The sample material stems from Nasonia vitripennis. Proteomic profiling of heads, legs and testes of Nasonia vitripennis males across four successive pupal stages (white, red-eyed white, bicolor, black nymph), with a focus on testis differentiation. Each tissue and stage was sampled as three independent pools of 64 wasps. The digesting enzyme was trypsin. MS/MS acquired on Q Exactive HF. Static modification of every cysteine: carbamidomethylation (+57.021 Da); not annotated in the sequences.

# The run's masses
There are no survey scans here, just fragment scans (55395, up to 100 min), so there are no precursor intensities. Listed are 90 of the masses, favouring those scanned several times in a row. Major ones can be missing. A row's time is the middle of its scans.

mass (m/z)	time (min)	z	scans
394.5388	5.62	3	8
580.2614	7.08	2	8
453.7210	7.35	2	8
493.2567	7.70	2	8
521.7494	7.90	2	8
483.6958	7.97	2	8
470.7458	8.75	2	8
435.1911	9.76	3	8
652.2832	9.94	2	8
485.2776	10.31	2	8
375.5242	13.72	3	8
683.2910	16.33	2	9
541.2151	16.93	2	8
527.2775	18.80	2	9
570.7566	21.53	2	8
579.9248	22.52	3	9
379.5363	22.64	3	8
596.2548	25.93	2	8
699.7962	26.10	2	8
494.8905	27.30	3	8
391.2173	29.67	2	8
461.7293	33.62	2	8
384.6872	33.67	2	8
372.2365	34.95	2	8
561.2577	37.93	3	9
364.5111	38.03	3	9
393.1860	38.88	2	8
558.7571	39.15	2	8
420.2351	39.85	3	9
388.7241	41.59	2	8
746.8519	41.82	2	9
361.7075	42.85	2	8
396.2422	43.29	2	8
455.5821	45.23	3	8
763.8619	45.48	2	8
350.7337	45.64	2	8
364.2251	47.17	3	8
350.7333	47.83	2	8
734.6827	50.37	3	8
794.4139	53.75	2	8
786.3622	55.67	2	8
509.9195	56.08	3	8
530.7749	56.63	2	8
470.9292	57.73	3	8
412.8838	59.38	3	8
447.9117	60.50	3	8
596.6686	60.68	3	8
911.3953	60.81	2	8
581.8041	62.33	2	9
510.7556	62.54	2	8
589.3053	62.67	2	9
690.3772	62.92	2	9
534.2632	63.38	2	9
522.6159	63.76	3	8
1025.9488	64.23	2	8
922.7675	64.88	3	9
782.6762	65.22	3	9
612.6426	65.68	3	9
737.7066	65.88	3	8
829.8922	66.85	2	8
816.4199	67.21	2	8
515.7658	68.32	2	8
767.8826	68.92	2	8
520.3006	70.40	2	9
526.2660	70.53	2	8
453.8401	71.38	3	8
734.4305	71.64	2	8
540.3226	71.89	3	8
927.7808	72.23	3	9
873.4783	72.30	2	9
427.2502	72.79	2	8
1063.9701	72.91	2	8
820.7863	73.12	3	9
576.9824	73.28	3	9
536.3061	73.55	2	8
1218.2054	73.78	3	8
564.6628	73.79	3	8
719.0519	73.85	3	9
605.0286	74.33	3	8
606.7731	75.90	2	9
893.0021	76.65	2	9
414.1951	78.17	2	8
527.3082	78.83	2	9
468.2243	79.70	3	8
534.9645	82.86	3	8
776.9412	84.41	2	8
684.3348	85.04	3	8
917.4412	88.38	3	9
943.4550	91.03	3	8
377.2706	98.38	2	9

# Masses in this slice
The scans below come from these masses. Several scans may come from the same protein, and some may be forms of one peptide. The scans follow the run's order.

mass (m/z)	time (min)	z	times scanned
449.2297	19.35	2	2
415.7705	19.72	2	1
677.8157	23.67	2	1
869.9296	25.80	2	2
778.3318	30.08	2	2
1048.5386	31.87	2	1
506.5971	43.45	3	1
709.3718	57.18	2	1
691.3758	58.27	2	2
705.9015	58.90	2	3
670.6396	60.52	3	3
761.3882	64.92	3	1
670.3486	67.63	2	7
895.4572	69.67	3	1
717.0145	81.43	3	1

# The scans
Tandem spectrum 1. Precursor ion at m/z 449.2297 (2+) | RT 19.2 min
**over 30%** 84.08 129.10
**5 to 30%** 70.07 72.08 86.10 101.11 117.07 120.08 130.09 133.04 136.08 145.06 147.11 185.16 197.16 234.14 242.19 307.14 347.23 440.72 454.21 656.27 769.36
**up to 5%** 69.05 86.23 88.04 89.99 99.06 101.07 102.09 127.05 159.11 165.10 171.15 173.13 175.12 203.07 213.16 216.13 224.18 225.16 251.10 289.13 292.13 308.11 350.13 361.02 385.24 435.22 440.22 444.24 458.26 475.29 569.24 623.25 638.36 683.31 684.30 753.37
Possible sequences:
1) KLSDFCK (0.99)
Peak assignments:
* 84.08 = immonium K-NH3
* 129.10 = y1-H2O
* 656.27 = y5
* 86.10 = immonium L/I
* 147.11 = y1
* 440.72 = parent-NH3 2+
* 307.14 = y2
* 454.21 = y3
* 130.09 = y1-NH3
* 769.36 = y6
* 101.11 = a1
* 120.08 = immonium F
* 133.04 = immonium C(cam)
* 242.19 = b2
* 225.16 = b2-NH3
* 569.24 = y4
* 444.24 = b4
* 224.18 = b2-H2O
* 88.04 = immonium D
* 350.13 = int(SDF)
* 289.13 = y2-H2O

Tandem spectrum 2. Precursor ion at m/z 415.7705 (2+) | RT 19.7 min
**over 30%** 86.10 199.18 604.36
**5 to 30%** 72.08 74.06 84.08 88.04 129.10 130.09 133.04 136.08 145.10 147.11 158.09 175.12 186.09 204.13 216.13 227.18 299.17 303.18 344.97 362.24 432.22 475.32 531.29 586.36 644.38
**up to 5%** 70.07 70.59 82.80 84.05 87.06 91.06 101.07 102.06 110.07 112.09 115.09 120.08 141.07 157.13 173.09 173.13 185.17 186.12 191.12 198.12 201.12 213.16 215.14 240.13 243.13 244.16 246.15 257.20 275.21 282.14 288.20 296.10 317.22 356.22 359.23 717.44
Possible sequences:
1) LIELSKK (0.90)
2) LLELSKK (0.05)
The I/L forms fit the peaks equally well.
Peak assignments under the best match:
* 86.10 = immonium L/I
* 199.18 = a2
* 604.36 = y5
* 129.10 = y1-H2O
* 227.18 = b2
* 84.08 = immonium K-NH3
* 216.13 = int(SK)
* 147.11 = y1
* 475.32 = y4
* 362.24 = y3
* 586.36 = y5-H2O
* 130.09 = y1-NH3
* 84.05 = immonium E-H2O
* 356.22 = b3
* 359.23 = y6 2+
* 243.13 = int(IE)
* 275.21 = y2
* 201.12 = int(LS)
* 173.13 = int(LS-CO)
* 215.14 = int(IE-CO)
* 198.12 = int(SK-H2O)
* 717.44 = y6
* 102.06 = immonium E
* 257.20 = y2-H2O

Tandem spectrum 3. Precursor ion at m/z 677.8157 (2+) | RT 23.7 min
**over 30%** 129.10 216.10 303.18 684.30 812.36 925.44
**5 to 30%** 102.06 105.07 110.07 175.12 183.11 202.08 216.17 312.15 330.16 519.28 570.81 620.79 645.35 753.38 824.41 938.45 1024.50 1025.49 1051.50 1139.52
Possible sequences:
1) SQNSNASFGEVSK (0.99)
Peak assignments:
* 129.10 = y1-H2O
* 216.10 = b2
* 1025.49 = y10
* 1139.52 = y11
* 102.06 = immonium E
* 753.38 = y7
* 519.28 = y5
* 938.45 = y9
* 824.41 = y8
Likely also present: LSEVLQEHDQR, 2+, precursor 677.34. Ions: y1 175.12, y2 303.18, b3 330.16, y5 684.30, y6 812.36, y7 925.44, b9 1051.50

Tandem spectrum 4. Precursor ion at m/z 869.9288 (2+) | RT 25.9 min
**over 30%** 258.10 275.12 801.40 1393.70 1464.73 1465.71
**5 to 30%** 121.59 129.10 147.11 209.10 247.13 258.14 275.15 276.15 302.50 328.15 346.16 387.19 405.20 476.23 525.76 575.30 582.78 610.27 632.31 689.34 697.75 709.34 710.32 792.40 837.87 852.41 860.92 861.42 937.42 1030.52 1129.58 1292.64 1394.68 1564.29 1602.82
Possible sequences:
1) HHATYVNNLNVAEEK (0.99)
Peak assignments:
* 275.12 = b2
* 1464.73 = y13
* 1393.70 = y12
* 801.40 = y14 2+
* 476.23 = y4
* 328.15 = b3-H2O
* 1030.52 = y9
* 861.42 = parent-NH3 2+
* 276.15 = y2
* 387.19 = y3-H2O
* 582.78 = b10 2+
* 209.10 = int(HA)
* 247.13 = a2
* 258.14 = y2-H2O
* 147.11 = y1
* 860.92 = parent-H2O 2+
* 632.31 = b11 2+
* 129.10 = y1-H2O
* 689.34 = y6
* 405.20 = y3
* 1292.64 = y11
* 792.40 = y14-H2O 2+
* 346.16 = b3
* 1129.58 = y10
* 575.30 = y5
* 709.34 = b6
* 937.42 = b8
* 525.76 = b9 2+
* 610.27 = b5

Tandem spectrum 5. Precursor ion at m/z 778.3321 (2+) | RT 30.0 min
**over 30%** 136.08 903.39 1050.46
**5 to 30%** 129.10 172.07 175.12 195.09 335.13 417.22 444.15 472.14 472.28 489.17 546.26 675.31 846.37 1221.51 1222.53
Possible sequences:
1) GNYGNFGGNEEAGGGR (0.99)
Peak assignments:
* 903.39 = y10
* 136.08 = immonium Y
* 1050.46 = y11
* 846.37 = y9
* 1221.51 = y13
* 172.07 = b2
* 417.22 = y5
* 335.13 = b3
* 489.17 = b5-NH3
* 175.12 = y1
* 546.26 = y6
* 675.31 = y7

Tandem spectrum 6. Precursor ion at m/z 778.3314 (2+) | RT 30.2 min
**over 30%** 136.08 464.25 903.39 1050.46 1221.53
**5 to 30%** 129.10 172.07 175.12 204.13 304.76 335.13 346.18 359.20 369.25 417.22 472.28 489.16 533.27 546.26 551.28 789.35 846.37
Same precursor as scan 5 and at about the same time. The peaks in common include scan 5's b3, y1, y5, y6, y9, y10, y11 and y13.
Possible sequences:
1) GNYGNFGGNEEAGGGR (0.99)
Peak assignments:
* 903.39 = y10
* 1050.46 = y11
* 136.08 = immonium Y
* 1221.53 = y13
* 846.37 = y9
* 346.18 = y4
* 417.22 = y5
* 175.12 = y1
* 172.07 = b2
* 789.35 = y8
* 335.13 = b3
* 489.16 = b5-NH3
* 546.26 = y6

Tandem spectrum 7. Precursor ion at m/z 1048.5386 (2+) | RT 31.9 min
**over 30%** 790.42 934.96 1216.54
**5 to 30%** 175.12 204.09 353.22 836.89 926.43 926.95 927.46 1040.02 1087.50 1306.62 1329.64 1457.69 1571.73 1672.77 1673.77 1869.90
Possible sequences:
1) VKPVTNQIECHPYLNQR (0.99)
Peak assignments:
* 934.96 = y15 2+
* 790.42 = y6
* 1216.54 = y9
* 1040.02 = parent-NH3 2+
* 1087.50 = y8
* 926.43 = y15-NH3 2+
* 1571.73 = y12
* 1329.64 = y10
* 927.46 = y7
* 836.89 = y13 2+
* 1672.77 = y13
* 1457.69 = y11
* 175.12 = y1

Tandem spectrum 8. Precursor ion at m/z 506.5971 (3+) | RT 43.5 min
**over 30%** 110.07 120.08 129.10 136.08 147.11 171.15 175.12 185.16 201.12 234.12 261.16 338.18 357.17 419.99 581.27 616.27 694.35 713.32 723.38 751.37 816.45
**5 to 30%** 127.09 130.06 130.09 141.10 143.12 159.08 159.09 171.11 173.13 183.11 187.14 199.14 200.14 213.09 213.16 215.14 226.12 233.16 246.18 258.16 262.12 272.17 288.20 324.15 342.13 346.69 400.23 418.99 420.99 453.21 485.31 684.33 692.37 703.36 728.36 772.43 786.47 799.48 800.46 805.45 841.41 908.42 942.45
Possible sequences:
1) KHTLPDLPYDYR (0.99)
Peak assignments:
* 338.18 = y2
* 713.32 = y5
* 136.08 = immonium Y
* 110.07 = immonium H
* 357.17 = y5 2+
* 175.12 = y1
* 616.27 = y4
* 692.37 = b6
* 346.69 = b6 2+
* 453.21 = y3
* 805.45 = b7

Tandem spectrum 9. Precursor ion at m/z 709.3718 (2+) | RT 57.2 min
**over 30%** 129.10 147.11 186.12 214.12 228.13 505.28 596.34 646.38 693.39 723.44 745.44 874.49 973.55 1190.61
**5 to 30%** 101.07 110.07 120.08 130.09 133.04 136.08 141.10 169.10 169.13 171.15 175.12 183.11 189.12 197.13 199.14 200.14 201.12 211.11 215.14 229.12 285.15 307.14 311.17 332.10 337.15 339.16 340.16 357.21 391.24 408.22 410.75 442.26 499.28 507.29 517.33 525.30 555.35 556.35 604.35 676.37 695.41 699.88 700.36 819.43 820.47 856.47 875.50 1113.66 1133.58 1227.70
Possible sequences:
1) LNGCVEVEGSLLK (0.99)
Peak assignments:
* 129.10 = y1-H2O
* 874.49 = y8
* 973.55 = y9
* 1190.61 = y11
* 228.13 = b2
* 147.11 = y1
* 646.38 = y6
* 745.44 = y7
* 285.15 = b3
* 517.33 = y5
* 133.04 = immonium C(cam)
* 856.47 = y8-H2O
* 130.09 = y1-NH3
* 200.14 = a2
* 211.11 = b2-NH3
* 700.36 = parent-H2O 2+
* 1133.58 = y10
* 332.10 = int(NGC)
Likely also present: VVKDLPAPPPVNVA, 2+, precursor 708.42. Ions: y2 189.12, b2 199.14, b4 442.26, y5 499.28, b5 555.35, y6 596.34, y7 693.39, b7 723.44, b11 1113.66, b12 1227.70

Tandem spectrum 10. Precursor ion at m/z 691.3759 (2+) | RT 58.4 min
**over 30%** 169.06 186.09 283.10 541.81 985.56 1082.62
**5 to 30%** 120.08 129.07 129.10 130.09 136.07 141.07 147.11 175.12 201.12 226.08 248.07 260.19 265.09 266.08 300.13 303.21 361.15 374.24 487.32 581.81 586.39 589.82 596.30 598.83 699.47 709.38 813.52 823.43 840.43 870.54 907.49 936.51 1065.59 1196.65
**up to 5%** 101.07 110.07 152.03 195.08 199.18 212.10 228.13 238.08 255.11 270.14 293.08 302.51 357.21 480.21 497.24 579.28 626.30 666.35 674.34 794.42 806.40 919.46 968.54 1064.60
Possible sequences: no confident match

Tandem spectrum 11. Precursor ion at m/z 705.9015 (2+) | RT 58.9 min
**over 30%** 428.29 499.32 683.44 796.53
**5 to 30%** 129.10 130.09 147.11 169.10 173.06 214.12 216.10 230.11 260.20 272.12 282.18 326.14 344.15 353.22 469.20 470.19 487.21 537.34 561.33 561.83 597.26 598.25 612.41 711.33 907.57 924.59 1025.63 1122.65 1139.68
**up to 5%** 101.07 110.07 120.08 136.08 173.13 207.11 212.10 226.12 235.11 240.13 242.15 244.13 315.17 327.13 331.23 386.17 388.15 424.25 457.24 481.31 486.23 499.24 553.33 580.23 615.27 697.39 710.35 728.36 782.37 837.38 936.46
Possible sequences:
1) GDVNTQIALAPAIK (0.99)
Peak assignments:
* 428.29 = y4
* 683.44 = y7
* 796.53 = y8
* 499.32 = y5
* 612.41 = y6
* 924.59 = y9
* 1025.63 = y10
* 147.11 = y1
* 214.12 = int(VN)
* 216.10 = int(NT)
* 282.18 = int(LAP)
* 260.20 = y2
* 487.21 = b5
* 169.10 = int(AP)
* 1139.68 = y11
* 272.12 = b3
* 344.15 = int(NTQ)
* 129.10 = y1-H2O
* 907.57 = y9-NH3
* 230.11 = int(TQ)
* 597.26 = b6-H2O
* 561.83 = y11-NH3 2+
* 1122.65 = y11-NH3
* 130.09 = y1-NH3
* 711.33 = b7-NH3
* 326.14 = int(NTQ-H2O)
* 470.19 = b5-NH3
* 469.20 = b5-H2O
* 173.06 = b2
* 353.22 = int(ALAP)
* 561.33 = y11-H2O 2+
* 244.13 = a3
* 101.07 = immonium Q
* 386.17 = b4
* 710.35 = b7-H2O
* 457.24 = int(NTQI)
* 240.13 = int(APA)
* 212.10 = int(TQ-H2O)
* 315.17 = int(VNT)
* 615.27 = b6
* 697.39 = parent-NH3 2+
* 728.36 = b7
* 242.15 = int(QI)
* 782.37 = b8-NH3
* 331.23 = y3

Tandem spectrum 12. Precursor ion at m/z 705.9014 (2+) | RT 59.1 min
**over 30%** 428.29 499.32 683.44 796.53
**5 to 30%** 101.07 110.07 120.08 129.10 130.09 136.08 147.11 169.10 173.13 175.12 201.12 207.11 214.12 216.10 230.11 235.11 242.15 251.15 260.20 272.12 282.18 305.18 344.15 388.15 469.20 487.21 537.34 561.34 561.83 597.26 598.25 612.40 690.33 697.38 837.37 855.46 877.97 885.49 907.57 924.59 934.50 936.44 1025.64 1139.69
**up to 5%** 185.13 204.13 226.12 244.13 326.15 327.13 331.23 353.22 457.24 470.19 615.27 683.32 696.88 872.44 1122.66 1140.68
The same precursor as scan 11 and at about the same time. Shared peaks include that scan's y3, y4, y5, y6, y7, y8, y9 and y10.
Possible sequences:
1) GDVNTQIALAPAIK (0.99)
Peak assignments:
* 428.29 = y4
* 683.44 = y7
* 796.53 = y8
* 499.32 = y5
* 612.40 = y6
* 129.10 = y1-H2O
* 924.59 = y9
* 1025.64 = y10
* 147.11 = y1
* 214.12 = int(VN)
* 260.20 = y2
* 697.38 = parent-NH3 2+
* 282.18 = int(LAP)
* 216.10 = int(NT)
* 272.12 = b3
* 487.21 = b5
* 169.10 = int(AP)
* 130.09 = y1-NH3
* 907.57 = y9-NH3
* 101.07 = immonium Q
* 561.83 = y11-NH3 2+
* 344.15 = int(NTQ)
* 230.11 = int(TQ)
* 597.26 = b6-H2O
* 242.15 = int(QI)
* 561.34 = y11-H2O 2+
* 598.25 = b6-NH3
* 469.20 = b5-H2O
* 331.23 = y3
* 353.22 = int(ALAP)
* 185.13 = int(IA)
* 244.13 = a3
* 470.19 = b5-NH3
* 457.24 = int(NTQI)
* 615.27 = b6
* 326.15 = int(NTQ-H2O)

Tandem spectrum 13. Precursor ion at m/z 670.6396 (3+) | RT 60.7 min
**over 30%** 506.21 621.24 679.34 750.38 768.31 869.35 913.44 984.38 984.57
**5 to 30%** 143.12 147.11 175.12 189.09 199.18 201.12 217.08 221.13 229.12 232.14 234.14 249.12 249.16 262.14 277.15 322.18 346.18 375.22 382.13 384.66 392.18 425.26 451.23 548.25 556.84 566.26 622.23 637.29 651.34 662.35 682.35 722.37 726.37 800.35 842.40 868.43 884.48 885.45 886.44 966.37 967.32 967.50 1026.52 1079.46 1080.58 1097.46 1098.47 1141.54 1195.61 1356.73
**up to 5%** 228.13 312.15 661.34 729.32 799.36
Possible sequences:
1) LAHEDIAYIDTFDCNGR (0.99)
Peak assignments:
* 750.38 = b7
* 621.24 = y5
* 913.44 = b8
* 984.38 = y8
* 768.31 = y6
* 869.35 = y7
* 506.21 = y4
* 679.34 = b6
* 966.37 = y8-H2O
* 566.26 = b5
* 249.16 = int(YI-CO)
* 229.12 = int(DI)
* 885.45 = a8
* 221.13 = int(TF-CO)
* 217.08 = int(DT)
* 175.12 = y1
* 1097.46 = y9
* 1026.52 = b9
* 201.12 = int(DI-CO)
* 1079.46 = y9-H2O
* 722.37 = a7
* 651.34 = a6
* 1141.54 = b10
* 346.18 = y3
* 392.18 = int(YID)
* 451.23 = b4
* 322.18 = b3
* 249.12 = int(TF)
* 189.09 = int(DT-CO)
* 548.25 = b5-H2O
* 232.14 = y2
* 277.15 = int(YI)
* 382.13 = int(HED)
* 384.66 = y6 2+
* 661.34 = b6-H2O

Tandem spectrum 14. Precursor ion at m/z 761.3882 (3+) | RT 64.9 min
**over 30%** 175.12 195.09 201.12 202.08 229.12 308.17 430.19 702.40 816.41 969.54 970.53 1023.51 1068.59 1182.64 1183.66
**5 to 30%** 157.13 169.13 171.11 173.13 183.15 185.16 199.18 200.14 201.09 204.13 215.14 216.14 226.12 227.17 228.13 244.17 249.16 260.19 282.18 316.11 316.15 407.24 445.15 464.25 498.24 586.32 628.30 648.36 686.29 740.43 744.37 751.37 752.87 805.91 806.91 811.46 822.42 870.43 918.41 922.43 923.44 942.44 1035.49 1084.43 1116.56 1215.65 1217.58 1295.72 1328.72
Possible sequences:
1) IDSNIEDAEINVSAAHTEILK (0.99)
Peak assignments:
* 969.54 = y9
* 1182.64 = y11
* 229.12 = b2
* 430.19 = b4
* 1068.59 = y10
* 201.12 = a2
* 870.43 = y16 2+
* 811.46 = y7
* 740.43 = y6
* 260.19 = y2
* 1295.72 = y12
* 445.15 = int(EDAE)
* 316.15 = b3
* 805.91 = y15 2+
* 648.36 = y12 2+
* 316.11 = int(EDA)

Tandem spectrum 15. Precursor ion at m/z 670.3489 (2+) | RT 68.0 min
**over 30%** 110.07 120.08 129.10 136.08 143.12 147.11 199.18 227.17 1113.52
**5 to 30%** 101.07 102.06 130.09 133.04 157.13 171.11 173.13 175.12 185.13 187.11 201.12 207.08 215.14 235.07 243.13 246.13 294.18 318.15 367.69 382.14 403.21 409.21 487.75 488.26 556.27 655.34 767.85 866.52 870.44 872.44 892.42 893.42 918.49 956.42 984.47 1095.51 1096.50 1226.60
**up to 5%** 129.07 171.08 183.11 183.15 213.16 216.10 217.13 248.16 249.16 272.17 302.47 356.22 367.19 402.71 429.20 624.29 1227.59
Possible sequences:
1) ILENSQVFDFK (0.99)
Peak assignments:
* 199.18 = a2
* 120.08 = immonium F
* 129.10 = y1-H2O
* 1113.52 = y9
* 227.17 = b2
* 147.11 = y1
* 294.18 = y2
* 556.27 = y4
* 984.47 = y8
* 870.44 = y7
* 130.09 = y1-NH3
* 655.34 = y5
* 409.21 = y3
* 1226.60 = y10
* 243.13 = int(LE)
* 215.14 = int(LE-CO)
* 1096.50 = y9-NH3
* 101.07 = immonium Q
* 1095.51 = y9-H2O
* 102.06 = immonium E
* 356.22 = b3
* 216.10 = int(SQ)

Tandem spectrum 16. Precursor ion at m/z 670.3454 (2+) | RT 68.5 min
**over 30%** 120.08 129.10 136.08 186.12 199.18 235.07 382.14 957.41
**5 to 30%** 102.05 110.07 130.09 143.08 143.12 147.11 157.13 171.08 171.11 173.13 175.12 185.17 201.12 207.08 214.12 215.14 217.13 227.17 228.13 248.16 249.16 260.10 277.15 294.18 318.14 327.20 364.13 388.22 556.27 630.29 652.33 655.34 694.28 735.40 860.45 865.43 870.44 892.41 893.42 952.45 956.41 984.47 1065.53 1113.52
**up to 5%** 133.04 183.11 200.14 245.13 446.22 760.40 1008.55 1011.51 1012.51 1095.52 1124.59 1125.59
The same precursor as scan 15 and at about the same time. The peaks in common include scan 15's b2, y1, y2, y4, y5, y7, y8 and y9.
Possible sequences:
1) ILENSQVFDFK (0.99)
Peak assignments:
* 120.08 = immonium F
* 199.18 = a2
* 129.10 = y1-H2O
* 147.11 = y1
* 1113.52 = y9
* 227.17 = b2
* 294.18 = y2
* 130.09 = y1-NH3
* 655.34 = y5
* 556.27 = y4
* 984.47 = y8
* 102.05 = immonium E
* 870.44 = y7
* 277.15 = y2-NH3

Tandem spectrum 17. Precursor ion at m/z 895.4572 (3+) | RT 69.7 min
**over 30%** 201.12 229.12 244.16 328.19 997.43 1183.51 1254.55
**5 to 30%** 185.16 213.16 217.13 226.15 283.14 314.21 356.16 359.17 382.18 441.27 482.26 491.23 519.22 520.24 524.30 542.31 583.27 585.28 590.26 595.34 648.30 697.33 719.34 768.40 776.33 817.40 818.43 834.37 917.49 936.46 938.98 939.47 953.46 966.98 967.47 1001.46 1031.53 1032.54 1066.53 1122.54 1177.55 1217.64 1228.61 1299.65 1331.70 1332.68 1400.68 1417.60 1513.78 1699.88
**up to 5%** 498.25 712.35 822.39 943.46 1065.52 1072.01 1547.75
Possible sequences:
1) DIVITAYSPLGSPDRPW(diox)AKPEDPK (0.25)
Peak assignments:
* 229.12 = b2
* 328.19 = b3
* 201.12 = a2
* 244.16 = y2
* 585.28 = y5
* 441.27 = b4
* 595.34 = b6-H2O
* 1122.54 = y20 2+
* 542.31 = b5
* 1217.64 = b12
* 185.16 = int(IV-CO)
* 226.15 = y2-H2O
* 1228.61 = y22 2+
* 213.16 = int(IV)
* 314.21 = int(VIT)
* 524.30 = b5-H2O
* 1072.01 = y19 2+

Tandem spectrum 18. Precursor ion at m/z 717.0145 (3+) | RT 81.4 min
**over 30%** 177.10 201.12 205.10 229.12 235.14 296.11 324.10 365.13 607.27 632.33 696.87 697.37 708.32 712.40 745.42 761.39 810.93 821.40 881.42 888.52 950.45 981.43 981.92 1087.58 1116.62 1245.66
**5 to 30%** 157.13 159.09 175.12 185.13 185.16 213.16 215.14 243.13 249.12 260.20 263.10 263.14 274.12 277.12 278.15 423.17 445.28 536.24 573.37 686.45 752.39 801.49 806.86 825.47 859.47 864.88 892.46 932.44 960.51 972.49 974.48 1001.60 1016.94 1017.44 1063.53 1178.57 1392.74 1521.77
Possible sequences:
1) GFCYVEFEDLSDLKNAIK via the M+1 peak (0.99)
Peak assignments:
* 177.10 = a2
* 888.52 = y8
* 365.13 = b3
* 761.39 = y13 2+
* 810.93 = y14 2+
* 1116.62 = y10
* 205.10 = b2
* 697.37 = y12 2+ iso1
* 696.87 = y12 2+
* 1245.66 = y11
* 892.46 = y15 2+
* 1392.74 = y12
* 423.17 = int(CYV)
* 1001.60 = y9
* 752.39 = y13-H2O 2+
* 1521.77 = y13
* 801.49 = y7
* 573.37 = y5
* 686.45 = y6
* 445.28 = y4
* 260.20 = y2

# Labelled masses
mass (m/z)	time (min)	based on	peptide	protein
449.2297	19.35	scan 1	KLSDFCK	NADP-dependent oxidoreductase domain-containing protein (A0A7M6UVA9)
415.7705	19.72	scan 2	LIELSKK	NADP-dependent oxidoreductase domain-containing protein (A0A7M6UVA9)
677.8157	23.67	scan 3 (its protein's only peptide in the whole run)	SQNSNASFGEVSK	HMG box domain-containing protein (A0A7M7QLC5) (rests on one peptide)
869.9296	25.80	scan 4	HHATYVNNLNVAEEK	Superoxide dismutase (A0A7M7G7Z1)
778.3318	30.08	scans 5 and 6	GNYGNFGGNEEAGGGR	Eukaryotic translation initiation factor 4H (A0A7M7HD04)
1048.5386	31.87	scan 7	VKPVTNQIECHPYLNQR	NADP-dependent oxidoreductase domain-containing protein (A0A7M6UVA9)
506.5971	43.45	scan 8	KHTLPDLPYDYR	Superoxide dismutase (A0A7M7G7Z1)
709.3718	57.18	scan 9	LNGCVEVEGSLLK	Eukaryotic translation initiation factor 4H (A0A7M7HD04)
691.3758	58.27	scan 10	unlabelled	-
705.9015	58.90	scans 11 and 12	GDVNTQIALAPAIK	Superoxide dismutase (A0A7M7G7Z1)
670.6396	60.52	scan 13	LAHEDIAYIDTFDCNGR	NADP-dependent oxidoreductase domain-containing protein (A0A7M6UVA9)
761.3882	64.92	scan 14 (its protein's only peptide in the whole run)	IDSNIEDAEINVSAAHTEILK	t-SNARE coiled-coil homology domain-containing protein (A0A7M7G412) (rests on one peptide)
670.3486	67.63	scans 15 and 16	ILENSQVFDFK	NADP-dependent oxidoreductase domain-containing protein (A0A7M6UVA9)
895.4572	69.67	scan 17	DIVITAYSPLGSPDRPW(diox)AKPEDPK (only a guess)	NADP-dependent oxidoreductase domain-containing protein (A0A7M6UVA9), if the peptide is right
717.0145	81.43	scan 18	GFCYVEFEDLSDLKNAIK via the M+1 peak	Eukaryotic translation initiation factor 4H (A0A7M7HD04)

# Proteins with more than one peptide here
- Scans 1, 2, 7, 13, 15 and 16: 5 peptides of NADP-dependent oxidoreductase domain-containing protein (A0A7M6UVA9). These scans cover residues 180-203, 236-242 and 272-299 of its 318 residues. Scan 17 may belong here too.
- Scans 4, 8, 11 and 12: 3 peptides of Superoxide dismutase (100113999, A0A7M7G7Z1). These scans cover residues 23-34, 52-66 and 74-87 of its 220 residues.
- Scans 5, 6, 9 and 18: 3 peptides of Eukaryotic translation initiation factor 4H (100114300, A0A7M7HD04). These scans cover residues 69-99 and 170-185 of its 290 residues.